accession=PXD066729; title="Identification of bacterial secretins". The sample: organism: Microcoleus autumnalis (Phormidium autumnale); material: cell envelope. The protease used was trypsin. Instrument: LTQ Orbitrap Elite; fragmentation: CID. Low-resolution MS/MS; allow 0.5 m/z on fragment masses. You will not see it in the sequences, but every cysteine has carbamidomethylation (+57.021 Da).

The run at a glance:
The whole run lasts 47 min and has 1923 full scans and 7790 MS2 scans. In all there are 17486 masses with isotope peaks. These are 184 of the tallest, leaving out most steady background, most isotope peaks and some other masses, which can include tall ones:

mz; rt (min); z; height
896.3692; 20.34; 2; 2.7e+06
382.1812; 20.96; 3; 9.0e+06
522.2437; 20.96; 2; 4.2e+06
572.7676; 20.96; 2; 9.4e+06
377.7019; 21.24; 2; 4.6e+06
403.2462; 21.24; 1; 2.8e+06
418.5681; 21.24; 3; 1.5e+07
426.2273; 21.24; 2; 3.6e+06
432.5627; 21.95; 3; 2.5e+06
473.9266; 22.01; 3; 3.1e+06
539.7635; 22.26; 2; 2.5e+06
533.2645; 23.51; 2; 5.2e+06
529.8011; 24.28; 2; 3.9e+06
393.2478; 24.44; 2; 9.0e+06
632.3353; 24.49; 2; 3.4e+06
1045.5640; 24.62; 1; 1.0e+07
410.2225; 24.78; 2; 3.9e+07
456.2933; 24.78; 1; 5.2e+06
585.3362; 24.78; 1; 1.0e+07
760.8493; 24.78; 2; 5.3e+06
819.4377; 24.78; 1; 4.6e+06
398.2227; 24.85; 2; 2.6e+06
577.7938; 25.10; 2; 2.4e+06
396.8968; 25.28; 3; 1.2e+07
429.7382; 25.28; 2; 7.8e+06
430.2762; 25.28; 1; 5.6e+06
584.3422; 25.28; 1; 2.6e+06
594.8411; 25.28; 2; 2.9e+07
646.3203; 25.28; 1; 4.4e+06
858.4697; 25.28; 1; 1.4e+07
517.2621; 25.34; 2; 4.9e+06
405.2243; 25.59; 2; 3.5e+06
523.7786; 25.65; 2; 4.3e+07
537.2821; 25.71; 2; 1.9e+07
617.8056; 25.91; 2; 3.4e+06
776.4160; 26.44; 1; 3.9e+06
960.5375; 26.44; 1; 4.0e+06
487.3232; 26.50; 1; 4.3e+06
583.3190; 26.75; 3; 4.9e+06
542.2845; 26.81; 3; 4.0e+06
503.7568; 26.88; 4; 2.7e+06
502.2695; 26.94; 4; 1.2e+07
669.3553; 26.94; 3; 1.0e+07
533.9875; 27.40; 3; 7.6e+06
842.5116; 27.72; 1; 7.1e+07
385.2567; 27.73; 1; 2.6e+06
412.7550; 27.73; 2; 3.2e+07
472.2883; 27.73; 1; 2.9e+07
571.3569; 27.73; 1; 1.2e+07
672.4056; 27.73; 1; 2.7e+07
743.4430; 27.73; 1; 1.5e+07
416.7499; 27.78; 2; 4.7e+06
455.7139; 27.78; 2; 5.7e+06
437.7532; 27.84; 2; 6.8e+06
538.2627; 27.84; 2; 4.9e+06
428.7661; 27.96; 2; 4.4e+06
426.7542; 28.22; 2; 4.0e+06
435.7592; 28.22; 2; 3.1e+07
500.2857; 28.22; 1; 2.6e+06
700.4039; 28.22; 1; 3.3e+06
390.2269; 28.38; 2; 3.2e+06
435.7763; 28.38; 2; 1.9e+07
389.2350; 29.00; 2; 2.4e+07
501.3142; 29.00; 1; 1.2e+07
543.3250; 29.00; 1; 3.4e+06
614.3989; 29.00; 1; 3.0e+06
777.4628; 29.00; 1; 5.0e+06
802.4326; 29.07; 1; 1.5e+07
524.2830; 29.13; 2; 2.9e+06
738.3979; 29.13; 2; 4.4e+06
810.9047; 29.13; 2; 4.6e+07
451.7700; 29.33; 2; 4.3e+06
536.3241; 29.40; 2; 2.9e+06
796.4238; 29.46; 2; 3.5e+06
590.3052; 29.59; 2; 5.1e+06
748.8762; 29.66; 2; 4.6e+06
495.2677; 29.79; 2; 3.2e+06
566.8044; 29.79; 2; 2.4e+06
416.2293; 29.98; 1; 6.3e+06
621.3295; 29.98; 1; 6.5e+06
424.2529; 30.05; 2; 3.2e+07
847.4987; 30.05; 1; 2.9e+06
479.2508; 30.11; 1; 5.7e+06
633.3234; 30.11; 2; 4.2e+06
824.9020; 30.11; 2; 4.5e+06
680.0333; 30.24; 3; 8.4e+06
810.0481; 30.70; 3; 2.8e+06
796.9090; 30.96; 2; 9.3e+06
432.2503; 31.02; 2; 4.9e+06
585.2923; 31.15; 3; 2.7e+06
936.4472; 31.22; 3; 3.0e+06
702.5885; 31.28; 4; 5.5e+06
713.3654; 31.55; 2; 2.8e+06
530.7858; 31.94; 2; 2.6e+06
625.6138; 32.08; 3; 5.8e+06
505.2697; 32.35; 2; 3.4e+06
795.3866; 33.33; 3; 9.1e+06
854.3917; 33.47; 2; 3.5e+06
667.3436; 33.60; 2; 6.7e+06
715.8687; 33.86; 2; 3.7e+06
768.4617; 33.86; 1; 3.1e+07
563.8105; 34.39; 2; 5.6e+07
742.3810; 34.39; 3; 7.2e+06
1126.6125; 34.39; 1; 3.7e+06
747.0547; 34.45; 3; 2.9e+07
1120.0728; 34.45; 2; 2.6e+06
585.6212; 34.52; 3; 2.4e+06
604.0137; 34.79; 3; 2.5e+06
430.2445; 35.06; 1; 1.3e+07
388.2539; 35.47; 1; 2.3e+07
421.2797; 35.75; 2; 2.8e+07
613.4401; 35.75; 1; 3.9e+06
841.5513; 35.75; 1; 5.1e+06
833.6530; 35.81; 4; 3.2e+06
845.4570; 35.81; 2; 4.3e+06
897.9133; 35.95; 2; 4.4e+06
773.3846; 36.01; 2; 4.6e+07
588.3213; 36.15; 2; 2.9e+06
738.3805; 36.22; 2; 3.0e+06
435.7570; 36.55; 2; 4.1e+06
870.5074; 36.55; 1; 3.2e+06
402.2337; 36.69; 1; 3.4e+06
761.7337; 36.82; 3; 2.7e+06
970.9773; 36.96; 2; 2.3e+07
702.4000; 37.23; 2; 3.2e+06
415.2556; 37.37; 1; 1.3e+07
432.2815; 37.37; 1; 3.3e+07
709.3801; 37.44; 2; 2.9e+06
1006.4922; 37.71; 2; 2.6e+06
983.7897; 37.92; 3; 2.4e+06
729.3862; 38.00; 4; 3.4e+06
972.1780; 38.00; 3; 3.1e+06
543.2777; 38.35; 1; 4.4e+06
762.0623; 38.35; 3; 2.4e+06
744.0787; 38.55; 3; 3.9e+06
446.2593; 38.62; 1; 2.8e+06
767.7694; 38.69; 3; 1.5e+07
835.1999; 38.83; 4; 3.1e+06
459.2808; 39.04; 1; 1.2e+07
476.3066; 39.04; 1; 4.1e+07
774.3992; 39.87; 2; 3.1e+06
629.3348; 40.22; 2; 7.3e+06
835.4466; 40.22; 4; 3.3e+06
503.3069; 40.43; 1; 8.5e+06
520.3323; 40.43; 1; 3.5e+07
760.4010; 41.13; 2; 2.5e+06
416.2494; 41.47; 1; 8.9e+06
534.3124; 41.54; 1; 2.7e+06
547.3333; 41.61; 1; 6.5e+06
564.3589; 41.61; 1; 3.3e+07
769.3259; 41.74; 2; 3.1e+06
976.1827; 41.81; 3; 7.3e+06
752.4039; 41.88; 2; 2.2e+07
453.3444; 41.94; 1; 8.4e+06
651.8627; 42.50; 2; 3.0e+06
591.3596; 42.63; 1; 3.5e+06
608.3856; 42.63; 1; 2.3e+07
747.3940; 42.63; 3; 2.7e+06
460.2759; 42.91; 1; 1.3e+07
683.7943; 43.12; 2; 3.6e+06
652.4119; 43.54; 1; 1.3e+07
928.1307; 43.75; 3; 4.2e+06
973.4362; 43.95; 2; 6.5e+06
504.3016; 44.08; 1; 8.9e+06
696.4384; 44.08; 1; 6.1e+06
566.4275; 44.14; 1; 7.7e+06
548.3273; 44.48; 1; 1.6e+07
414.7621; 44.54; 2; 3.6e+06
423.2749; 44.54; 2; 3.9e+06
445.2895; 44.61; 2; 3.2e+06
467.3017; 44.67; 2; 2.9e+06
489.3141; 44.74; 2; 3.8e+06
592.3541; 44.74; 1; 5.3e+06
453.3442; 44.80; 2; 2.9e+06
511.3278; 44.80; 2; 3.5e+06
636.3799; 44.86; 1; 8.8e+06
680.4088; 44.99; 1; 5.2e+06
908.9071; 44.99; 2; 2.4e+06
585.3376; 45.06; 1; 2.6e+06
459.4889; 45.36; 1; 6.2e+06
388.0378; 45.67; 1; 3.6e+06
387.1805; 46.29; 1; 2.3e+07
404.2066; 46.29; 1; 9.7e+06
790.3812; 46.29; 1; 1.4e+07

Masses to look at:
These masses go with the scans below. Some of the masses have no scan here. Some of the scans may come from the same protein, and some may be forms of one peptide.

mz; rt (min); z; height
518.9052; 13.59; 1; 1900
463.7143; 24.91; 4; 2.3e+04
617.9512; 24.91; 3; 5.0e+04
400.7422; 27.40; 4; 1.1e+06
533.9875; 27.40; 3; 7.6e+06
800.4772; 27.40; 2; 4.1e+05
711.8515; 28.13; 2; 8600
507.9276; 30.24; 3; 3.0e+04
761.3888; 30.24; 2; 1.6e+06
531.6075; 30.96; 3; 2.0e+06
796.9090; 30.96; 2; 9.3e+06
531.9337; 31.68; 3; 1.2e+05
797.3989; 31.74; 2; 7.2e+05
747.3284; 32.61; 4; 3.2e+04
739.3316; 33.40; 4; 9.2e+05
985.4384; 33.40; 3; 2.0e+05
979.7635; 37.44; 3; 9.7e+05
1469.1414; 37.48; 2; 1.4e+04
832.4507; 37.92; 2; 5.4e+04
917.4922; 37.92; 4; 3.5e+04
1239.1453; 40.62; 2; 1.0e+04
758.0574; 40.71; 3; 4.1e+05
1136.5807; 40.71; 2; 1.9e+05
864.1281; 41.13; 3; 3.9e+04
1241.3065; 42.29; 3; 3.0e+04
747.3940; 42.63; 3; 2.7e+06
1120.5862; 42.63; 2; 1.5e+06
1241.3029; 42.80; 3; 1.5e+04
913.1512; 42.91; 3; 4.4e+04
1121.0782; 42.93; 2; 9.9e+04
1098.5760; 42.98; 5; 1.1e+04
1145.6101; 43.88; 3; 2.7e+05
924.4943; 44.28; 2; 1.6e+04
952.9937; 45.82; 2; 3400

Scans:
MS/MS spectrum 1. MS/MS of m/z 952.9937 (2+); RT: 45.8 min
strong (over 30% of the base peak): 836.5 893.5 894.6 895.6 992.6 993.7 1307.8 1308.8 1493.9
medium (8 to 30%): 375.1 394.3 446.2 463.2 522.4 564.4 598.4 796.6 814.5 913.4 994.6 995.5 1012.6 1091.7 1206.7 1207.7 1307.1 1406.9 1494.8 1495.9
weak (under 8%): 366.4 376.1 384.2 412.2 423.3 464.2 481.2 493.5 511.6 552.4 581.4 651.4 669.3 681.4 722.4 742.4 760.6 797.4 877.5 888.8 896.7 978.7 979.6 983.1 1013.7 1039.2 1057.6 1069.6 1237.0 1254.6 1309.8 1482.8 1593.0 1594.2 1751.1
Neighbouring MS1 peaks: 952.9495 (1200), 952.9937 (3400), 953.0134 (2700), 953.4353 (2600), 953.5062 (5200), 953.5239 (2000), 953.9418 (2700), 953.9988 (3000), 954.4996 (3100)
Ion assignments:
mz,ion
423.3,y(3)
522.4,y(4)
651.4,y(5)
722.4,y(6)
836.5,y(7)
893.5,y(8)
992.6,y(9)
1091.7,y(10)
1206.7,y(11)
1307.8,y(12)
1406.9,y(13)
1493.9,y(14)
1593.0,y(15)
1751.1,y(17)
412.2,b(5)
598.4,b(7)
814.5,b(9)
913.4,b(10)
1012.6,b(11)
1069.6,b(12)
1254.6,b(14)
1482.8,b(16)
394.3,b(5)-H2O
481.2,b(6)-H2O
581.4,b(7)-NH3
681.4,b(8)-H2O
384.2,a(5)
894.6,y(8) isotope
993.7,y(9) isotope
1013.7,b(11) isotope
1308.8,y(12) isotope
1494.8,y(14) isotope
1594.2,y(15) isotope
Peptide matches:
1. GPSAVSVTDVVGNAEVLYK | good
Source protein: Lipoprotein (MXAN_2710, Q1D8U6, Myxococcus xanthus)

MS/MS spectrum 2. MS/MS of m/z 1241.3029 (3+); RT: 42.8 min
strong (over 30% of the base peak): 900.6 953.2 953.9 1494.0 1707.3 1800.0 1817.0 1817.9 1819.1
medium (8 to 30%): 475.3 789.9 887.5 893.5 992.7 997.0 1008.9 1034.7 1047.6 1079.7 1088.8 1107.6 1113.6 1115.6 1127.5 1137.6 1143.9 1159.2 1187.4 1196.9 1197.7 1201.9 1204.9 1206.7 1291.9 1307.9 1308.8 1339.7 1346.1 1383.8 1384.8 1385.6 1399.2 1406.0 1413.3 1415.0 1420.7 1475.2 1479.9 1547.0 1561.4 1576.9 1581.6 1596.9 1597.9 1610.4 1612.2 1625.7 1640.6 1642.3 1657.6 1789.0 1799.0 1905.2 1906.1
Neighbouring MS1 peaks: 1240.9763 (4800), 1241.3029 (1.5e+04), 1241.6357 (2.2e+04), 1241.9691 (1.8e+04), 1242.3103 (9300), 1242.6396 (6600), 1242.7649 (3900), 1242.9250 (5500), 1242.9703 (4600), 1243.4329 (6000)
Ion assignments:
mz,ion
893.5,y(8)
992.7,y(9)
1206.7,y(11)
1307.9,y(12)
1494.0,y(14)
1905.2,y(19)
953.2,y(19)++
1088.8,y(22)++
1547.0,b(16)
1817.9,b(19)
1707.3,b(36)++
1581.6,y(32)-H2O++
1800.0,b(19)-H2O
900.6,b(19)-H2O++
1308.8,y(12) isotope
1819.1,b(19) isotope
1906.1,y(19) isotope
Peptide matches:
1. N[Deamidated]GDGVVGAQVSFLTEAGTIGPSAVSVTDVVGNAEVLYK | tentative
2. NGDGVVGAQVSFLTEAGTIGPSAVSVTDVVGNAEVLYK selected as M+1 | speculative
3. NGDGVVGAQ[Deamidated]VSFLTEAGTIGPSAVSVTDVVGNAEVLYK | speculative
The extra dalton could be deamidation or an isotope peak.
Source protein: Lipoprotein (MXAN_2710, Q1D8U6, Myxococcus xanthus), if the peptide is right

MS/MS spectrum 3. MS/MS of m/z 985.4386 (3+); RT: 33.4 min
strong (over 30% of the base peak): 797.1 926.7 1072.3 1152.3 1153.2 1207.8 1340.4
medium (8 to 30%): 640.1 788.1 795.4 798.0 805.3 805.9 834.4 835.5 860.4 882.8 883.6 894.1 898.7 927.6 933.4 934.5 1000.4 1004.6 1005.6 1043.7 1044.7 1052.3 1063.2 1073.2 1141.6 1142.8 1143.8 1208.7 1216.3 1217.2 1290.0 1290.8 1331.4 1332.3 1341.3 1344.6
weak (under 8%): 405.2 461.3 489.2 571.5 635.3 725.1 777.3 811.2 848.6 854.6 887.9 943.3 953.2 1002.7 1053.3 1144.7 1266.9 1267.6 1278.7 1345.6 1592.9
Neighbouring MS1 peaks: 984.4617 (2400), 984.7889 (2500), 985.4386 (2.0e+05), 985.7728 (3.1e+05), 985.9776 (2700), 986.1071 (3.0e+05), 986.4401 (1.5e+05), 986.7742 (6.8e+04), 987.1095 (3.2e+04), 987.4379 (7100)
Ion assignments:
mz,ion
405.2,y(3)
777.3,y(6)
834.4,y(7)
933.4,y(8)
1004.6,y(9)
1141.6,y(10)
571.5,y(10)++
1278.7,y(11)
640.1,y(11)++
725.1,y(13)++
1592.9,y(15)
797.1,y(15)++
854.6,y(16)++
882.8,y(17)++
926.7,y(18)++
1000.4,y(19)++
1043.7,y(20)++
1072.3,y(21)++
1152.3,y(22)++
1216.3,y(23)++
811.2,y(23)+++
1290.0,y(24)++
860.4,y(24)+++
788.1,y(15)-H2O++
1063.2,y(21)-H2O++
635.3,b(5)-NH3
795.4,b(6)-NH3
1344.6,b(12)-H2O
1002.7,b(19)-H2O++
894.1,y(25)+++ or b(25)+++
1340.4,y(25)++ or b(25)++
835.5,y(7) isotope
934.5,y(8) isotope
1005.6,y(9) isotope
Peptide matches:
1. QFTFQCGSFSGDGSGLHHAVGAWDETR | firm
Source protein: Lipoprotein (MXAN_2710, Q1D8U6, Myxococcus xanthus)

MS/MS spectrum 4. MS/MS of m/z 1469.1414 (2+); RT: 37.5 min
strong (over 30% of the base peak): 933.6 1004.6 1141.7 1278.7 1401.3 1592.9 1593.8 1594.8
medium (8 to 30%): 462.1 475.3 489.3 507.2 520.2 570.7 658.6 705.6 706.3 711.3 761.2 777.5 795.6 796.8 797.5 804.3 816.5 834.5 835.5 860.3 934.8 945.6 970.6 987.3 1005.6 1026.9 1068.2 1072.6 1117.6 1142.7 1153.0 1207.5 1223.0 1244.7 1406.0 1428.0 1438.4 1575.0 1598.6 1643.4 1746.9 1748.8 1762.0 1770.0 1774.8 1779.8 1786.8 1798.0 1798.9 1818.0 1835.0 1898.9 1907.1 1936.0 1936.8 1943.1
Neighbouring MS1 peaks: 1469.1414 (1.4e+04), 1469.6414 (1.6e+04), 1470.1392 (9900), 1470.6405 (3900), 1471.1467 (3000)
Compared with scan 3, the neutral mass is about 17.03 Da lighter. The peaks in common include scan 3's y(6), y(8), y(9), y(10), y(11) and y(15).
Ion assignments:
mz,ion
777.5,y(6)
933.6,y(8)
1004.6,y(9)
1141.7,y(10)
1278.7,y(11)
1592.9,y(15)
816.5,y(7)-H2O
1746.9,y(17)-H2O
489.3,b(4)-H2O
1779.8,b(17)-NH3
834.5,y(7) or b(7)-H2O
934.8,y(8) isotope
1005.6,y(9) isotope
1142.7,y(10) isotope
1593.8,y(15) isotope
Peptide matches:
1. [Gln->pyro-Glu]-QFTFQCGSFSGDGSGLHHAVGAWDETR | good
Source protein: Lipoprotein (MXAN_2710, Q1D8U6, Myxococcus xanthus)

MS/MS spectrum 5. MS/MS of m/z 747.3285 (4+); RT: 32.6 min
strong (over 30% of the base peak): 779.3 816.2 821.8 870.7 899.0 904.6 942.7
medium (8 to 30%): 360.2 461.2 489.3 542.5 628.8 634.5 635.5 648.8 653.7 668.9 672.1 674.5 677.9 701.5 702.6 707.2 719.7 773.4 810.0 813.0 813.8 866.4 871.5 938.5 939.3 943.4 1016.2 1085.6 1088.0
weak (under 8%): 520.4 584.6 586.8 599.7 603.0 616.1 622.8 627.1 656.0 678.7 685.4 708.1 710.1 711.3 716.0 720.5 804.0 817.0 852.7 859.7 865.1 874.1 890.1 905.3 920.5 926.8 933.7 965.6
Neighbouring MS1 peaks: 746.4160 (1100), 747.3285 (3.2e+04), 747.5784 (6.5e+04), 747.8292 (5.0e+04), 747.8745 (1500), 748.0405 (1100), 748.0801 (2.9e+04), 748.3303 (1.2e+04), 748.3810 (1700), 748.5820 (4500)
Relative to scan 3, this peptide measures about 31.99 Da heavier. Shifted by that mass, divided by the ion's charge: scan 3's y(7) to 866.4, y(8) to 965.6, y(15)++ to 813.0, y(17)++ to 899.0, y(18)++ to 942.7.
Ion assignments:
mz,ion
520.4,y(4)
866.4,y(7)
965.6,y(8)
813.0,y(15)++
542.5,y(15)+++
899.0,y(17)++
942.7,y(18)++
628.8,y(18)+++
1016.2,y(19)++
677.9,y(19)+++
1088.0,y(21)++
779.3,y(22)+++
821.8,y(23)+++
360.2,b(3)-NH3
701.5,b(13)-H2O++
870.7,y(16)++ or y(24)+++
904.6,y(25)+++ or b(25)+++
938.5,b(8)-H2O or b(26)+++
Peptide matches:
1. QFTFQCGSFSGDGSGLHHAVGAW[Dioxidation]DETR | good
Source protein: Lipoprotein (MXAN_2710, Q1D8U6, Myxococcus xanthus)

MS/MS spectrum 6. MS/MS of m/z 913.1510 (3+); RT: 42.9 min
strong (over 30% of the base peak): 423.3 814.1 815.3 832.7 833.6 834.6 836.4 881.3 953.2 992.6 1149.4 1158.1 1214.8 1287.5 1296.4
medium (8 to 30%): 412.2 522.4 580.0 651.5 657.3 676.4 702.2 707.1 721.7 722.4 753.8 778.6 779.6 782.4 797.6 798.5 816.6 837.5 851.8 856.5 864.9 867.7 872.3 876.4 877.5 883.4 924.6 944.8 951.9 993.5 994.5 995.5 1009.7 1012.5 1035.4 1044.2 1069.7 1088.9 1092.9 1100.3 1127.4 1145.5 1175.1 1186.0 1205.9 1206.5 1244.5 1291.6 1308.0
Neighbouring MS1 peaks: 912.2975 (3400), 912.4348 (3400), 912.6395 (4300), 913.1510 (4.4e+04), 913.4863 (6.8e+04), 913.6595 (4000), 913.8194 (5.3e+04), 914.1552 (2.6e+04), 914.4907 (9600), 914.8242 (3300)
Against scan 1, this peptide measures about 832.46 Da heavier. Recurring here: that scan's y(3), y(4), y(5), y(6), y(7) and y(9).
Ion assignments:
mz,ion
423.3,y(3)
522.4,y(4)
651.5,y(5)
722.4,y(6)
836.4,y(7)
992.6,y(9)
832.7,y(16)++
924.6,y(18)++
953.2,y(19)++
1009.7,y(20)++
1088.9,y(22)++
833.6,b(8)
1044.2,b(22)++
1158.1,b(24)++
1214.8,b(25)++
1296.4,b(26)++
1205.9,b(25)-H2O++
876.4,y(8)-NH3 or y(17)++
834.6,b(8) isotope
837.5,y(7) isotope
993.5,y(9) isotope
Peptide matches:
1. FLTEAGTIGPSAVSVTDVVGNAEVLYK | firm
Source protein: Lipoprotein (MXAN_2710, Q1D8U6, Myxococcus xanthus)

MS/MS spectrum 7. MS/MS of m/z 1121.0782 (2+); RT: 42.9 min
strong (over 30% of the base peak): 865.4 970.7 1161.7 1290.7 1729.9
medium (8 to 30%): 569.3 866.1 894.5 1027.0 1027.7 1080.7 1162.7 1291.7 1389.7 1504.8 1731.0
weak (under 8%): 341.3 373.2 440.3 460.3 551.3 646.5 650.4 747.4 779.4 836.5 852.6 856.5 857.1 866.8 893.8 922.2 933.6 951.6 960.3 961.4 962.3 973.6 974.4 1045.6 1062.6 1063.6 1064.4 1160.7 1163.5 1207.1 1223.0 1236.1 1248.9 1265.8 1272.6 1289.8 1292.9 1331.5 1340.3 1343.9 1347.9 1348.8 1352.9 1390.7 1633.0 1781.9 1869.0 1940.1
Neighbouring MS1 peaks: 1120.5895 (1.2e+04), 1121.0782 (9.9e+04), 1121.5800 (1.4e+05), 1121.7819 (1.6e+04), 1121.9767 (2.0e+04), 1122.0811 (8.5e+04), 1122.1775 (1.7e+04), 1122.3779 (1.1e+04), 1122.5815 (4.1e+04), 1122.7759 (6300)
Ion assignments:
mz,ion
373.2,y(3)
460.3,y(4)
646.5,y(5)
747.4,y(6)
894.5,y(7)
1161.7,y(10)
1290.7,y(11)
1389.7,y(12)
1504.8,y(13)
1633.0,y(14)
1729.9,y(15)
865.4,y(15)++
922.2,y(16)++
1940.1,y(17)
970.7,y(17)++
1027.0,y(18)++
852.6,b(8)
951.6,b(9)
1080.7,b(10)
1347.9,b(13)
1781.9,b(16)
1869.0,b(17)
1272.6,y(11)-H2O
856.5,y(15)-H2O++
933.6,b(9)-H2O
1062.6,b(10)-H2O
1160.7,b(11)-NH3
1162.7,y(10) isotope
1291.7,y(11) isotope
1348.8,b(13) isotope
1390.7,y(12) isotope
1731.0,y(15) isotope
Peptide matches:
1. TSLPLPQDVEPGIFTWSPQ[Deamidated]K | firm
Source protein: Lipoprotein (MXAN_2710, Q1D8U6, Myxococcus xanthus)

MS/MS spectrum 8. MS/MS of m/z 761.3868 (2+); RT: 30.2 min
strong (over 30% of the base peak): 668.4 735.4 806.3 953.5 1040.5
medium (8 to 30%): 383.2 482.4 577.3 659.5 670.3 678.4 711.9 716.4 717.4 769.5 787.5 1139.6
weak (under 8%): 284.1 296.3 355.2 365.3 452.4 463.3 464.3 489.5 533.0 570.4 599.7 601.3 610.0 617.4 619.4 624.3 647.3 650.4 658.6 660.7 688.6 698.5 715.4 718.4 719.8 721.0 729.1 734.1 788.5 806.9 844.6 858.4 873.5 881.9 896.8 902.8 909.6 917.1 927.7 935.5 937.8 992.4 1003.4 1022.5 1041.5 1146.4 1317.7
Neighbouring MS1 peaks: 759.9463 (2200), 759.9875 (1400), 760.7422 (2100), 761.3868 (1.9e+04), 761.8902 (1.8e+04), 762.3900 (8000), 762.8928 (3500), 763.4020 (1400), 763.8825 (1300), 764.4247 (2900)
Ion assignments:
mz,ion
463.3,y(4)
577.3,y(5)
678.4,y(6)
735.4,y(7)
806.3,y(8)
953.5,y(9)
1040.5,y(10)
1139.6,y(11)
570.4,y(11)++
668.4,y(13)++
711.9,y(14)++
284.1,b(3)
383.2,b(4)
482.4,b(5)
716.4,b(7)
787.5,b(8)
844.6,b(9)
935.5,y(9)-H2O
1022.5,y(10)-H2O
1317.7,y(13)-H2O
659.5,y(13)-H2O++
365.3,b(4)-H2O
698.5,b(7)-H2O
769.5,b(8)-H2O
927.7,b(10)-H2O
355.2,a(4)
788.5,b(8) isotope
Peptide matches:
1. VSPVVSFAGTNSNSR | firm
Source protein: Lipoprotein (MXAN_2710, Q1D8U6, Myxococcus xanthus)

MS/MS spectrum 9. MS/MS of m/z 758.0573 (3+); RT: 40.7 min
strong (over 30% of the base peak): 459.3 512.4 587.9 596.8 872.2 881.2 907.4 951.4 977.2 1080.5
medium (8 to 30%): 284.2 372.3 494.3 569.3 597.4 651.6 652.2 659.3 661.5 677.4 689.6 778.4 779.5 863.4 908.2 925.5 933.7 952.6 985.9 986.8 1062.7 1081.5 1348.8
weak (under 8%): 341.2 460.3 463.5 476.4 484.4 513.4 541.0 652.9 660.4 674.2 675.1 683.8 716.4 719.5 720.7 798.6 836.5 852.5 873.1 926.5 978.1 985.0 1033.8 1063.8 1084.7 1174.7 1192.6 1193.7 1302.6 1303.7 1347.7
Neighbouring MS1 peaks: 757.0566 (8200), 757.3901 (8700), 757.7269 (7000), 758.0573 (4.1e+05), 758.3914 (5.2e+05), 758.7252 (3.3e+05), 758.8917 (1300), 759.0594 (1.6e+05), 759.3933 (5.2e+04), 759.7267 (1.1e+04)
Relative to scan 7, this peptide measures about 31.01 Da heavier. The peaks in common include that scan's b(8), b(10) and b(13). Shifted by that mass, divided by the ion's charge: that scan's y(5) to 677.4, y(6) to 778.4, y(7) to 925.5, y(10) to 1192.6, y(15)++ to 881.2.
Ion assignments:
mz,ion
372.3,y(3)
459.3,y(4)
677.4,y(5)
778.4,y(6)
925.5,y(7)
1192.6,y(10)
596.8,y(10)++
661.5,y(11)++
881.2,y(15)++
985.9,y(17)++
512.4,b(5)
852.5,b(8)
1080.5,b(10)
541.0,b(10)++
1347.7,b(13)
798.6,b(15)++
907.4,b(16)++
659.3,y(5)-H2O
587.9,y(10)-H2O++
872.2,y(15)-H2O++
977.2,y(17)-H2O++
284.2,b(3)-H2O
494.3,b(5)-H2O
719.5,b(7)-H2O
484.4,a(5)
951.4,b(17)++ or b(9)
460.3,y(4) isotope
513.4,b(5) isotope
926.5,y(7) isotope
1081.5,b(10) isotope
1193.7,y(10) isotope
Peptide matches:
1. TSLPLPQDVEPGIFTW[Dioxidation]SPQK | good
Source protein: Lipoprotein (MXAN_2710, Q1D8U6, Myxococcus xanthus)

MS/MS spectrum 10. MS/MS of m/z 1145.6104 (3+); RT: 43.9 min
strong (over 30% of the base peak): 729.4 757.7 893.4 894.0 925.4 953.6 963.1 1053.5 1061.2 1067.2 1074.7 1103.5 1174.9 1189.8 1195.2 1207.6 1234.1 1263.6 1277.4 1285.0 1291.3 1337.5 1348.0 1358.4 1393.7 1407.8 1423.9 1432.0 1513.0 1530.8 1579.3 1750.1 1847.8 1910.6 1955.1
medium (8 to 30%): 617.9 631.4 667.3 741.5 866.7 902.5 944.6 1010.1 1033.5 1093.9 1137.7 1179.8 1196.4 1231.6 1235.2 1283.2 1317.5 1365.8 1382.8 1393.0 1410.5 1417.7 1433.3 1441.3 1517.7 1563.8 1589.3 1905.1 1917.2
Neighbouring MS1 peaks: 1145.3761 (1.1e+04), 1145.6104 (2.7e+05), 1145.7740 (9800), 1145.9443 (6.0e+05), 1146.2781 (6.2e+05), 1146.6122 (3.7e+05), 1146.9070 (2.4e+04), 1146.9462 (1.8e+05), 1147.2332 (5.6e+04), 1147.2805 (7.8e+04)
Ion assignments:
mz,ion
893.4,y(8)
1847.8,y(18)
1905.1,y(19)
1417.7,b(15)
1530.8,b(16)
1393.0,b(30)++
1179.8,y(24)-H2O++
1291.3,b(28)-H2O++
1231.6,a(13)
Peptide matches:
1. GVVGAQVSFLTEAGTIGPSAVSVTDVVGNAEVLYK | tentative
Source protein: Lipoprotein (MXAN_2710, Q1D8U6, Myxococcus xanthus), if the peptide is right

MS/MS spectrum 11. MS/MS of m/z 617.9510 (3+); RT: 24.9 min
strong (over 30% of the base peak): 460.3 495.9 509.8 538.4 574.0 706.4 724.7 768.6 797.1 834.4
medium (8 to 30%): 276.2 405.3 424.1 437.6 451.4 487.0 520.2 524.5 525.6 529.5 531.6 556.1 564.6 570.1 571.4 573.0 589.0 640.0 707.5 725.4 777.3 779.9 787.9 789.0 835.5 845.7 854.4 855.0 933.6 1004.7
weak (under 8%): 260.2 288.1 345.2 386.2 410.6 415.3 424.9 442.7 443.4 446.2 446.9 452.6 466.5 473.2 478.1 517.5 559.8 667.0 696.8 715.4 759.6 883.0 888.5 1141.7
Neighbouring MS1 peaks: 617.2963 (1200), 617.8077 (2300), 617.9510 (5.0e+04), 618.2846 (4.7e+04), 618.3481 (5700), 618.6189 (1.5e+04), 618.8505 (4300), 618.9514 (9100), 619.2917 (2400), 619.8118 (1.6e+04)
Against scan 3, the neutral mass is about 1102.46 Da lighter. Recurring here: that scan's y(6), y(7), y(8), y(10)++, y(11)++, y(15)++, y(16)++ and y(17)++.
Ion assignments:
mz,ion
276.2,y(2)
405.3,y(3)
520.2,y(4)
706.4,y(5)
777.3,y(6)
834.4,y(7)
933.6,y(8)
571.4,y(10)++
640.0,y(11)++
768.6,y(14)++
797.1,y(15)++
854.4,y(16)++
570.1,y(16)+++
883.0,y(17)++
589.0,y(17)+++
260.2,b(3)
460.3,b(10)++
509.8,b(11)++
538.4,b(12)++
574.0,b(13)++
667.0,b(14)++
789.0,b(16)++
787.9,y(15)-H2O++
386.2,b(5)-H2O
451.4,b(10)-H2O++
715.4,b(15)-H2O++
779.9,b(16)-H2O++
724.7,b(15)++ or y(13)++
707.5,y(5) isotope
835.5,y(7) isotope
Peptide matches:
1. SGDGSGLHHAVGAWDETR | firm
Source protein: Lipoprotein (MXAN_2710, Q1D8U6, Myxococcus xanthus)

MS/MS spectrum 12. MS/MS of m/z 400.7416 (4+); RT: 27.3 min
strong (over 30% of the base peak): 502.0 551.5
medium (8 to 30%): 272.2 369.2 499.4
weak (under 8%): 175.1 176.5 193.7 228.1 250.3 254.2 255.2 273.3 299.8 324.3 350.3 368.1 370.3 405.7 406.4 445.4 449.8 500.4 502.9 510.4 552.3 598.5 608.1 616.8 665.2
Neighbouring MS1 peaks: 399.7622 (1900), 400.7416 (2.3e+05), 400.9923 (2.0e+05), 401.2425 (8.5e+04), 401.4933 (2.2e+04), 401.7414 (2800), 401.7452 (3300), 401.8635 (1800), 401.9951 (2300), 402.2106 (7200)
Ion assignments:
mz,ion
175.1,y(1)
272.2,y(2)
499.4,y(4)
250.3,y(4)++
299.8,y(5)++
369.2,b(3)
445.4,b(8)++
502.0,b(9)++
551.5,b(10)++
370.3,b(3) isotope
500.4,y(4) isotope
Peptide matches:
1. RPDPIRPGIVLNPR | firm
Source protein: Lipoprotein (MXAN_2710, Q1D8U6, Myxococcus xanthus)

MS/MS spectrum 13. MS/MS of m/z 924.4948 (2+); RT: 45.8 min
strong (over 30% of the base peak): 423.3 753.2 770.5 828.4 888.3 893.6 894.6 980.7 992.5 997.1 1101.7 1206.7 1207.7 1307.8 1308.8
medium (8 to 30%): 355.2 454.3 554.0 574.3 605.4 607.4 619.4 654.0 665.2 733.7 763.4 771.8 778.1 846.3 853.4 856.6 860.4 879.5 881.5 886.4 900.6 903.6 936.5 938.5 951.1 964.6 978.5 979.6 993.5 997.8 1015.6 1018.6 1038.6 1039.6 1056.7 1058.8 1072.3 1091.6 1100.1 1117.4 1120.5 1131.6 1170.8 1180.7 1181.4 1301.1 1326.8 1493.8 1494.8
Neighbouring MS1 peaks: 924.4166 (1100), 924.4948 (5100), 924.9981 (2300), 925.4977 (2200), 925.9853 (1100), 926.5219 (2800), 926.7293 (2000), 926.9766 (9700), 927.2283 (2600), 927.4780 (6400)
Compared with scan 1, this peptide measures about 57.00 Da lighter. Recurring here: scan 1's y(3), y(8), y(9), y(10), y(11), y(12) and y(14). Moved by the same mass: that scan's b(5) to 355.2 (b(4) here), b(10) to 856.6 (b(9) here).
Ion assignments:
mz,ion
423.3,y(3)
893.6,y(8)
992.5,y(9)
1091.6,y(10)
1206.7,y(11)
1307.8,y(12)
1493.8,y(14)
355.2,b(4)
856.6,b(9)
1326.8,b(14)
1180.7,b(13)-NH3
993.5,y(9) isotope
1207.7,y(11) isotope
1308.8,y(12) isotope
1494.8,y(14) isotope
Peptide matches:
1. PSAVSVTDVVGNAEVLYK | good
Source protein: Lipoprotein (MXAN_2710, Q1D8U6, Myxococcus xanthus)

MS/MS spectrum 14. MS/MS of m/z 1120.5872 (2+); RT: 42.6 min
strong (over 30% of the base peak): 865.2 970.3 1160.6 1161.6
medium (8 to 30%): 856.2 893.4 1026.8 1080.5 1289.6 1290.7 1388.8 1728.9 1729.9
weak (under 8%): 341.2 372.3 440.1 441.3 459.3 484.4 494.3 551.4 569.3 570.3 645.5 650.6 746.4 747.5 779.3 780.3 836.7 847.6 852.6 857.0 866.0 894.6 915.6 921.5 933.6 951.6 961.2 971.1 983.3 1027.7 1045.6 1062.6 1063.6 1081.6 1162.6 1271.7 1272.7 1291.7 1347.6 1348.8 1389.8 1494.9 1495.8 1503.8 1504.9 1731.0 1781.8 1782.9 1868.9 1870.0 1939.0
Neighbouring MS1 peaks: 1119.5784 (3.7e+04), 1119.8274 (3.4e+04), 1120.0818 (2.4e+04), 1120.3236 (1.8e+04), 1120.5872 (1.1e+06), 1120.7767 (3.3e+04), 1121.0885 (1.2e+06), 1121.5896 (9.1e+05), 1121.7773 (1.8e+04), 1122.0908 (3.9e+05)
Against scan 7, the neutral mass is about 0.98 Da lighter. Shared peaks include that scan's b(9), b(10), b(13), b(17), y(15)++, y(17)++ and y(18)++.
Ion assignments:
mz,ion
372.3,y(3)
459.3,y(4)
746.4,y(6)
893.4,y(7)
1160.6,y(10)
1289.6,y(11)
1388.8,y(12)
1503.8,y(13)
1728.9,y(15)
865.2,y(15)++
921.5,y(16)++
970.3,y(17)++
1026.8,y(18)++
951.6,b(9)
1080.5,b(10)
1347.6,b(13)
1868.9,b(17)
1045.6,y(9)-H2O
1271.7,y(11)-H2O
856.2,y(15)-H2O++
494.3,b(5)-H2O
933.6,b(9)-H2O
1062.6,b(10)-H2O
747.5,y(6) isotope
1081.6,b(10) isotope
1161.6,y(10) isotope
1290.7,y(11) isotope
1348.8,b(13) isotope
1389.8,y(12) isotope
1504.9,y(13) isotope
1729.9,y(15) isotope
1870.0,b(17) isotope
Peptide matches:
1. TSLPLPQDVEPGIFTWSPQK | firm
Source protein: Lipoprotein (MXAN_2710, Q1D8U6, Myxococcus xanthus)

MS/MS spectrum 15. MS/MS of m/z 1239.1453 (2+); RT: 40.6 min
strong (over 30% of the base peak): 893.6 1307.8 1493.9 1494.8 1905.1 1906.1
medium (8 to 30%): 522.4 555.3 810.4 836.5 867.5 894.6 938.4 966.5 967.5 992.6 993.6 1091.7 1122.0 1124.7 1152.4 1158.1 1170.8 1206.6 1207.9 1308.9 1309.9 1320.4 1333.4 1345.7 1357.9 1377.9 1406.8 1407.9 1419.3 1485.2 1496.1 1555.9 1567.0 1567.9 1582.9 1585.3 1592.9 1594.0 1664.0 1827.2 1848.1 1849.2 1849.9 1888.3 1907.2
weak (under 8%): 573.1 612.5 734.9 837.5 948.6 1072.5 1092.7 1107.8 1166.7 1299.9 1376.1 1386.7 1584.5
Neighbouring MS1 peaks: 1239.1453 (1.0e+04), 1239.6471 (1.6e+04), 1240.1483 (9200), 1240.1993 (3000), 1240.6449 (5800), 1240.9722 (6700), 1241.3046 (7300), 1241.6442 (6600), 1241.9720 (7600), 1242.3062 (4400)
Against scan 6, the neutral mass is about 260.16 Da lighter. Shared peaks include scan 6's y(4), y(7) and y(9).
Ion assignments:
mz,ion
522.4,y(4)
836.5,y(7)
893.6,y(8)
992.6,y(9)
1091.7,y(10)
1206.6,y(11)
1307.8,y(12)
1406.8,y(13)
1493.9,y(14)
1592.9,y(15)
1664.0,y(16)
1848.1,y(18)
1905.1,y(19)
1170.8,b(13)
1386.7,b(15)
1827.2,b(20)
555.3,b(6)-H2O
612.5,b(7)-H2O
867.5,b(10)-H2O
966.5,b(11)-H2O
894.6,y(8) isotope
967.5,b(11)-H2O isotope
993.6,y(9) isotope
1092.7,y(10) isotope
1308.9,y(12) isotope
1407.9,y(13) isotope
1494.8,y(14) isotope
1594.0,y(15) isotope
1849.2,y(18) isotope
1906.1,y(19) isotope
Peptide matches:
1. TEAGTIGPSAVSVTDVVGNAEVLYK | firm
Source protein: Lipoprotein (MXAN_2710, Q1D8U6, Myxococcus xanthus)

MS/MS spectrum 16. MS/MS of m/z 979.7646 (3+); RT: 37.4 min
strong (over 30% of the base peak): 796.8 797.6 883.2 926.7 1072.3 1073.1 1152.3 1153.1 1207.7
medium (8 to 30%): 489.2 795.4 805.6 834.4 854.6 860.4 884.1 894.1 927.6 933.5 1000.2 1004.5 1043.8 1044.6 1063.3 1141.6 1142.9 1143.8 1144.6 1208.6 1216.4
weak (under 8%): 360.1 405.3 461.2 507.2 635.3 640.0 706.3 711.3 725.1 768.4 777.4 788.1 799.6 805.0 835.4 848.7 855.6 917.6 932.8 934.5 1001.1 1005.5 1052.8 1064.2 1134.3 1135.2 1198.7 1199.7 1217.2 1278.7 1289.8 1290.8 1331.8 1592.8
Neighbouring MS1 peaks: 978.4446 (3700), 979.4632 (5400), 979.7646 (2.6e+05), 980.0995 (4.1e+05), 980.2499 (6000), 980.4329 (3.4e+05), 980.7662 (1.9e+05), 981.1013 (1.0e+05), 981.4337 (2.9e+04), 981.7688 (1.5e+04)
Same neutral mass as scan 4, in a different charge state and at about the same time. The peaks in common include that scan's y(6), y(8), y(9), y(10), y(11) and y(15).
Ion assignments:
mz,ion
405.3,y(3)
706.3,y(5)
777.4,y(6)
834.4,y(7)
933.5,y(8)
1004.5,y(9)
1141.6,y(10)
1278.7,y(11)
640.0,y(11)++
725.1,y(13)++
1592.8,y(15)
796.8,y(15)++
854.6,y(16)++
883.2,y(17)++
926.7,y(18)++
1000.2,y(19)++
1072.3,y(21)++
1152.3,y(22)++
1216.4,y(23)++
1289.8,y(24)++
860.4,y(24)+++
894.1,y(25)+++
360.1,b(3)
507.2,b(4)
635.3,b(5)
795.4,b(6)
788.1,y(15)-H2O++
917.6,y(18)-H2O++
489.2,b(4)-H2O
1043.8,y(20)++ or b(20)-H2O++
934.5,y(8) isotope
1005.5,y(9) isotope
Peptide matches:
1. [Gln->pyro-Glu]-QFTFQCGSFSGDGSGLHHAVGAWDETR | firm
Source protein: Lipoprotein (MXAN_2710, Q1D8U6, Myxococcus xanthus)

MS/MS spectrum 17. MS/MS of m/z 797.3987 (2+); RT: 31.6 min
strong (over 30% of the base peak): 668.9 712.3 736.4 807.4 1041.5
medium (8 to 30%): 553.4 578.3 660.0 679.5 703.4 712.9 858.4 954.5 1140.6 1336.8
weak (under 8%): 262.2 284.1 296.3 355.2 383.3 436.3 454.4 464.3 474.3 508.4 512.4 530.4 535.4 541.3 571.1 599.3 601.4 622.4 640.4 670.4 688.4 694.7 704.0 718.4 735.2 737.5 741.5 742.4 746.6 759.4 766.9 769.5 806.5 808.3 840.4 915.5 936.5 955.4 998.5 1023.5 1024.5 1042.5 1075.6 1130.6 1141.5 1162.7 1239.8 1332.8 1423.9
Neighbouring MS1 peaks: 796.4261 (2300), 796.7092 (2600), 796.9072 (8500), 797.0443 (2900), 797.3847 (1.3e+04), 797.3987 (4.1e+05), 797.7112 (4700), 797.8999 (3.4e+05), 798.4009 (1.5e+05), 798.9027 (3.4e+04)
Against scan 8, the neutral mass is about 72.02 Da heavier. Recurring here: that scan's y(13)++ and y(14)++. Moved by the same mass: that scan's y(7) to 807.4 (y(8) here).
Ion assignments:
mz,ion
262.2,y(2)
464.3,y(4)
578.3,y(5)
679.5,y(6)
736.4,y(7)
807.4,y(8)
954.5,y(9)
1041.5,y(10)
1140.6,y(11)
1336.8,y(13)
668.9,y(13)++
1423.9,y(14)
712.3,y(14)++
355.2,b(4)
454.4,b(5)
553.4,b(6)
640.4,b(7)
858.4,b(9)
915.5,b(10)
1130.6,b(12)
1332.8,b(14)
718.4,y(7)-H2O
936.5,y(9)-H2O
1023.5,y(10)-H2O
660.0,y(13)-H2O++
703.4,y(14)-H2O++
436.3,b(5)-H2O
535.4,b(6)-H2O
622.4,b(7)-H2O
769.5,b(8)-H2O
998.5,b(11)-H2O
737.5,y(7) isotope
808.3,y(8) isotope
955.4,y(9) isotope
1042.5,y(10) isotope
1141.5,y(11) isotope
Peptide matches:
1. AVSPVVSFAGTNSN[Deamidated]SR | good
Source protein: Lipoprotein (MXAN_2710, Q1D8U6, Myxococcus xanthus)

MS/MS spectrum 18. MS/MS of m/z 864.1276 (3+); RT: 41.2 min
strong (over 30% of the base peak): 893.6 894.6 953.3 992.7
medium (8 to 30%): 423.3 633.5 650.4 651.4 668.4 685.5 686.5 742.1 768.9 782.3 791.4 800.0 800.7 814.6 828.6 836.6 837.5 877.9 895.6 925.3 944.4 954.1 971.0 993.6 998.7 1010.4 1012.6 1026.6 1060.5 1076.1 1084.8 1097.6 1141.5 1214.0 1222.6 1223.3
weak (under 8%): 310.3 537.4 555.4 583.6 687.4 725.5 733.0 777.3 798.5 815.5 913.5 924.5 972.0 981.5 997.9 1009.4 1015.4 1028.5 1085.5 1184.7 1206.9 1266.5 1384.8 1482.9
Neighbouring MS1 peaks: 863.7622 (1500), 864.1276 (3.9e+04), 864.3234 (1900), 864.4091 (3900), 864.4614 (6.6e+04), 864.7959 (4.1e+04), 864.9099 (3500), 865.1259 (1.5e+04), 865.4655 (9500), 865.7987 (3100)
Against scan 15, the neutral mass is about 113.08 Da heavier. The peaks in common include scan 15's y(7), y(8), y(9) and y(11).
Ion assignments:
mz,ion
310.3,y(2)
423.3,y(3)
651.4,y(5)
836.6,y(7)
893.6,y(8)
992.7,y(9)
1206.9,y(11)
924.5,y(18)++
953.3,y(19)++
1060.5,y(21)++
686.5,b(7)
998.7,b(11)
1097.6,b(12)
1184.7,b(13)
1384.8,b(15)
800.0,b(17)++
877.9,b(19)++
1084.8,b(23)++
1141.5,b(24)++
1222.6,b(25)++
555.4,b(6)-H2O
668.4,b(7)-H2O
725.5,b(8)-H2O
1214.0,b(25)-H2O++
633.5,b(14)-H2O++ or y(5)-H2O
687.4,b(7) isotope
837.5,y(7) isotope
894.6,y(8) isotope
993.6,y(9) isotope
Peptide matches:
1. LTEAGTIGPSAVSVTDVVGNAEVLYK | firm
Source protein: Lipoprotein (MXAN_2710, Q1D8U6, Myxococcus xanthus)

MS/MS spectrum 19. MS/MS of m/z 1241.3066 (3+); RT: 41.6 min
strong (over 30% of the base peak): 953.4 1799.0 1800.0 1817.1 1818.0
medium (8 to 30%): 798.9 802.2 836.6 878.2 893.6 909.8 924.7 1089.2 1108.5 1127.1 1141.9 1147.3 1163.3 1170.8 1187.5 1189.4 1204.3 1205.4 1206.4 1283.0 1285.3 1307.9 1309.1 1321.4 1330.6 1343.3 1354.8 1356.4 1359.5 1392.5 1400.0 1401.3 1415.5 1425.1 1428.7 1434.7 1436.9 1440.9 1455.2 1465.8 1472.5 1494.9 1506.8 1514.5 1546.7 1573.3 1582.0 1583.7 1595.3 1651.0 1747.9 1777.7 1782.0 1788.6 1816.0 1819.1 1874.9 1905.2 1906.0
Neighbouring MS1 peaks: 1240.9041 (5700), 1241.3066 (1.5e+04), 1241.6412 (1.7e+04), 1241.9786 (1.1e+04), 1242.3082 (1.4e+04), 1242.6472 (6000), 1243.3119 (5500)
Ion assignments: no ion series assigned
Peptide matches: no reliable match

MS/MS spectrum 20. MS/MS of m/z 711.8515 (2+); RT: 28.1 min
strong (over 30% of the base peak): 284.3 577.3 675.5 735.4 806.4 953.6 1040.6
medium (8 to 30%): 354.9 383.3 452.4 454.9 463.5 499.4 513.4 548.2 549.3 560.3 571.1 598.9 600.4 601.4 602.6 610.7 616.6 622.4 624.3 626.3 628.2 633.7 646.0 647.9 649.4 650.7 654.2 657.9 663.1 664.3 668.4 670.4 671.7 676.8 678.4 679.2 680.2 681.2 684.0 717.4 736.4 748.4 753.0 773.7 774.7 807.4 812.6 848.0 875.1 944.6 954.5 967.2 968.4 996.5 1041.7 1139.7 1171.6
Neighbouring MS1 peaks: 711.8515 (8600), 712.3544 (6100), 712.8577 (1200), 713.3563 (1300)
Against scan 8, the neutral mass is about 99.07 Da lighter. The peaks in common include that scan's y(5), y(6), y(7), y(8), y(9), y(10) and y(11). Moved by the same mass: scan 8's b(4) to 284.3 (b(3) here), b(5) to 383.3 (b(4) here).
Ion assignments:
mz,ion
577.3,y(5)
678.4,y(6)
735.4,y(7)
806.4,y(8)
953.6,y(9)
1040.6,y(10)
1139.7,y(11)
284.3,b(3)
383.3,b(4)
560.3,y(5)-NH3
452.4,b(5)-H2O
670.4,b(7)-H2O
736.4,y(7) isotope
807.4,y(8) isotope
954.5,y(9) isotope
1041.7,y(10) isotope
Peptide matches:
1. SPVVSFAGTNSNSR | firm
Source protein: Lipoprotein (MXAN_2710, Q1D8U6, Myxococcus xanthus)

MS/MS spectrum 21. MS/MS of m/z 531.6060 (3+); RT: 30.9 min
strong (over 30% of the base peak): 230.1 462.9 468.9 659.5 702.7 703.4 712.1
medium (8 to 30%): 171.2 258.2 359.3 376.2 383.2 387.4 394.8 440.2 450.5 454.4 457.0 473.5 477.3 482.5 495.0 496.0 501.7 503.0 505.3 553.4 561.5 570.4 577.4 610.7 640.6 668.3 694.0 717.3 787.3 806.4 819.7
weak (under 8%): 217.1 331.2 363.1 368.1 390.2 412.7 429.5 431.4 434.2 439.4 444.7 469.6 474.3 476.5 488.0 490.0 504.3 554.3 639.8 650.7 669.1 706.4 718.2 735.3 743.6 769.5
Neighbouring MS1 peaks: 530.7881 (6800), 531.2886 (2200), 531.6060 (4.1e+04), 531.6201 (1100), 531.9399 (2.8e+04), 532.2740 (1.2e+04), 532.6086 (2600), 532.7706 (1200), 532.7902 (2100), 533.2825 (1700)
Compared with scan 17, this peptide measures about 0.99 Da lighter. The peaks in common include that scan's b(5), b(6) and y(14)++.
Ion assignments:
mz,ion
376.2,y(3)
577.4,y(5)
735.3,y(7)
806.4,y(8)
477.3,y(9)++
570.4,y(11)++
668.3,y(13)++
712.1,y(14)++
171.2,b(2)
258.2,b(3)
454.4,b(5)
553.4,b(6)
787.3,b(8)
717.3,y(7)-H2O
561.5,y(11)-H2O++
659.5,y(13)-H2O++
769.5,b(8)-H2O
230.1,a(3)
554.3,b(6) isotope
718.2,y(7)-H2O isotope
Peptide matches:
1. AVSPVVSFAGTNSNSR | firm
Source protein: Lipoprotein (MXAN_2710, Q1D8U6, Myxococcus xanthus)

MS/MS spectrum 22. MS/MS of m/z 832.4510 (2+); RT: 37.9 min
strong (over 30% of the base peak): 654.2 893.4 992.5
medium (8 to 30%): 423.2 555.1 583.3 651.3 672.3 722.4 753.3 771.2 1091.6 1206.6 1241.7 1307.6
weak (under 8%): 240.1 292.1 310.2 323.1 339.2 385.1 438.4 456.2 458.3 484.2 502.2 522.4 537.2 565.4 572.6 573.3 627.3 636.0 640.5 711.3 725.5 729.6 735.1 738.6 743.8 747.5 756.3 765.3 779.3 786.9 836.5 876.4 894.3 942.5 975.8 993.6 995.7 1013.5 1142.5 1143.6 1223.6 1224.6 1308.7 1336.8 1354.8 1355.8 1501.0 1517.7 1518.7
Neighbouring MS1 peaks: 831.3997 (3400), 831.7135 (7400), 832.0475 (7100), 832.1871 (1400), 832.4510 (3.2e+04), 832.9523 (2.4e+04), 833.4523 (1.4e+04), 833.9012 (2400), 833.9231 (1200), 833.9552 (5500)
Against scan 13, this peptide measures about 184.09 Da lighter. The peaks in common include that scan's y(3), y(8), y(9), y(10), y(11) and y(12). Moved by the same mass: scan 13's b(9) to 672.3 (b(7) here), b(14) to 1142.5 (b(12) here).
Ion assignments:
mz,ion
310.2,y(2)
423.2,y(3)
522.4,y(4)
651.3,y(5)
722.4,y(6)
836.5,y(7)
893.4,y(8)
992.5,y(9)
1091.6,y(10)
1206.6,y(11)
1307.6,y(12)
747.5,y(14)++
458.3,b(5)
573.3,b(6)
672.3,b(7)
771.2,b(8)
942.5,b(10)
1013.5,b(11)
1142.5,b(12)
1241.7,b(13)
1354.8,b(14)
1517.7,b(15)
292.1,y(2)-H2O
876.4,y(8)-NH3
438.4,y(8)-H2O++
240.1,b(3)-H2O
339.2,b(4)-H2O
555.1,b(6)-H2O
753.3,b(8)-H2O
1223.6,b(13)-H2O
654.2,y(12)++ or b(7)-H2O
894.3,y(8) isotope
993.6,y(9) isotope
1143.6,b(12) isotope
1308.7,y(12) isotope
1355.8,b(14) isotope
1518.7,b(15) isotope
Peptide matches:
1. AVSVTDVVGNAEVLYK | firm
Source protein: Lipoprotein (MXAN_2710, Q1D8U6, Myxococcus xanthus)

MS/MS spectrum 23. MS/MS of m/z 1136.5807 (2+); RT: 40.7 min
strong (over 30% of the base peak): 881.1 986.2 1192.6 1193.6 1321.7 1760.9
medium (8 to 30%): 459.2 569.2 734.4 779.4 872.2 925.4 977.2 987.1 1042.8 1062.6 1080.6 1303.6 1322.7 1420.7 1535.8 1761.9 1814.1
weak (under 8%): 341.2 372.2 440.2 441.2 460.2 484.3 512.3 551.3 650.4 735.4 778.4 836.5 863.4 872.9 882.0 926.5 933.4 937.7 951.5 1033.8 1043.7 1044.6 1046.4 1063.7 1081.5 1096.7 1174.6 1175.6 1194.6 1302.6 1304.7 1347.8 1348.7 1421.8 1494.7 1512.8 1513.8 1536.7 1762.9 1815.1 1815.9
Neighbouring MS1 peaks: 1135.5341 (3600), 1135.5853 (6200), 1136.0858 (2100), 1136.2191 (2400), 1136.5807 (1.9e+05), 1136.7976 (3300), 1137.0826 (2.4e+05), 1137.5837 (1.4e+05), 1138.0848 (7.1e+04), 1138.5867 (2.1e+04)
Same neutral mass as scan 9, in a different charge state and at about the same time. Shared peaks include that scan's b(13), y(3), y(4), y(6), y(7), y(10), y(15)++ and y(17)++.
Ion assignments:
mz,ion
372.2,y(3)
459.2,y(4)
778.4,y(6)
925.4,y(7)
1192.6,y(10)
1321.7,y(11)
1420.7,y(12)
1535.8,y(13)
1760.9,y(15)
881.1,y(15)++
937.7,y(16)++
986.2,y(17)++
1042.8,y(18)++
512.3,b(5)
951.5,b(9)
1080.6,b(10)
1347.8,b(13)
1494.7,b(14)
1814.1,b(16)
1174.6,y(10)-H2O
1303.6,y(11)-H2O
872.2,y(15)-H2O++
977.2,y(17)-H2O++
933.4,b(9)-H2O
1062.6,b(10)-H2O
484.3,a(5)
460.2,y(4) isotope
926.5,y(7) isotope
1081.5,b(10) isotope
1193.6,y(10) isotope
1322.7,y(11) isotope
1348.7,b(13) isotope
1421.8,y(12) isotope
1536.7,y(13) isotope
1761.9,y(15) isotope
1815.1,b(16) isotope
Peptide matches:
1. TSLPLPQDVEPGIFTW[Dioxidation]SPQK | good
Source protein: Lipoprotein (MXAN_2710, Q1D8U6, Myxococcus xanthus)

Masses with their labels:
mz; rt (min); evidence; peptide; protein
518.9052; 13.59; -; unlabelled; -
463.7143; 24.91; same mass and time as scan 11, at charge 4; SGDGSGLHHAVGAWDETR; Lipoprotein (Q1D8U6)
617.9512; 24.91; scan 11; SGDGSGLHHAVGAWDETR; Lipoprotein (Q1D8U6)
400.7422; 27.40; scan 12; RPDPIRPGIVLNPR; Lipoprotein (Q1D8U6)
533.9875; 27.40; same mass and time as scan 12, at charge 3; RPDPIRPGIVLNPR; Lipoprotein (Q1D8U6)
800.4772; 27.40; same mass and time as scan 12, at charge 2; RPDPIRPGIVLNPR; Lipoprotein (Q1D8U6)
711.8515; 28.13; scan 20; SPVVSFAGTNSNSR; Lipoprotein (Q1D8U6)
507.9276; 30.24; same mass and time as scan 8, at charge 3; VSPVVSFAGTNSNSR; Lipoprotein (Q1D8U6)
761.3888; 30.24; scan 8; VSPVVSFAGTNSNSR; Lipoprotein (Q1D8U6)
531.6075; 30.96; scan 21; AVSPVVSFAGTNSNSR; Lipoprotein (Q1D8U6)
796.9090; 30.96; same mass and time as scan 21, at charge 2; AVSPVVSFAGTNSNSR; Lipoprotein (Q1D8U6)
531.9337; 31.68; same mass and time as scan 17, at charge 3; AVSPVVSFAGTNSN[Deamidated]SR; Lipoprotein (Q1D8U6)
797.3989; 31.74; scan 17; AVSPVVSFAGTNSN[Deamidated]SR; Lipoprotein (Q1D8U6)
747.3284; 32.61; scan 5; QFTFQCGSFSGDGSGLHHAVGAW[Dioxidation]DETR; Lipoprotein (Q1D8U6)
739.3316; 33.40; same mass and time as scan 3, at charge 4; QFTFQCGSFSGDGSGLHHAVGAWDETR; Lipoprotein (Q1D8U6)
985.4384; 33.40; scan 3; QFTFQCGSFSGDGSGLHHAVGAWDETR; Lipoprotein (Q1D8U6)
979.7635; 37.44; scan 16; [Gln->pyro-Glu]-QFTFQCGSFSGDGSGLHHAVGAWDETR; Lipoprotein (Q1D8U6)
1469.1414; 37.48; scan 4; [Gln->pyro-Glu]-QFTFQCGSFSGDGSGLHHAVGAWDETR; Lipoprotein (Q1D8U6)
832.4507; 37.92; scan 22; AVSVTDVVGNAEVLYK; Lipoprotein (Q1D8U6)
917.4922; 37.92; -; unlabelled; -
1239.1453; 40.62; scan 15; TEAGTIGPSAVSVTDVVGNAEVLYK; Lipoprotein (Q1D8U6)
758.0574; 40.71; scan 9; TSLPLPQDVEPGIFTW[Dioxidation]SPQK; Lipoprotein (Q1D8U6)
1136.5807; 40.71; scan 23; TSLPLPQDVEPGIFTW[Dioxidation]SPQK; Lipoprotein (Q1D8U6)
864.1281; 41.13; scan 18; LTEAGTIGPSAVSVTDVVGNAEVLYK; Lipoprotein (Q1D8U6)
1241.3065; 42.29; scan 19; unlabelled; -
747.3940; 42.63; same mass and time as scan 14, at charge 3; TSLPLPQDVEPGIFTWSPQK; Lipoprotein (Q1D8U6)
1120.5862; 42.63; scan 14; TSLPLPQDVEPGIFTWSPQK; Lipoprotein (Q1D8U6)
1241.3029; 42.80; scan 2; N[Deamidated]GDGVVGAQVSFLTEAGTIGPSAVSVTDVVGNAEVLYK (only a guess); Lipoprotein (Q1D8U6), if the peptide is right
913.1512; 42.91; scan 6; FLTEAGTIGPSAVSVTDVVGNAEVLYK; Lipoprotein (Q1D8U6)
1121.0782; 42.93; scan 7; TSLPLPQDVEPGIFTWSPQ[Deamidated]K; Lipoprotein (Q1D8U6)
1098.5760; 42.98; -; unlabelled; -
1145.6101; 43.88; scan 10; GVVGAQVSFLTEAGTIGPSAVSVTDVVGNAEVLYK (only a guess); Lipoprotein (Q1D8U6), if the peptide is right
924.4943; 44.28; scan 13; PSAVSVTDVVGNAEVLYK; Lipoprotein (Q1D8U6)
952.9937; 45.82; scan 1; GPSAVSVTDVVGNAEVLYK; Lipoprotein (Q1D8U6)

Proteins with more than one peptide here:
- Scans 1, 3, 4, 5, 6, 7, 8, 9, 11, 12, 13, 14, 15, 16, 17, 18, 20, 21, 22 and 23: 13 peptides of Lipoprotein (MXAN_2710, Q1D8U6, Myxococcus xanthus). These scans cover residues 137-179, 208-254 and 296-309 of its 531 residues. Scans 2 and 10 may belong here too.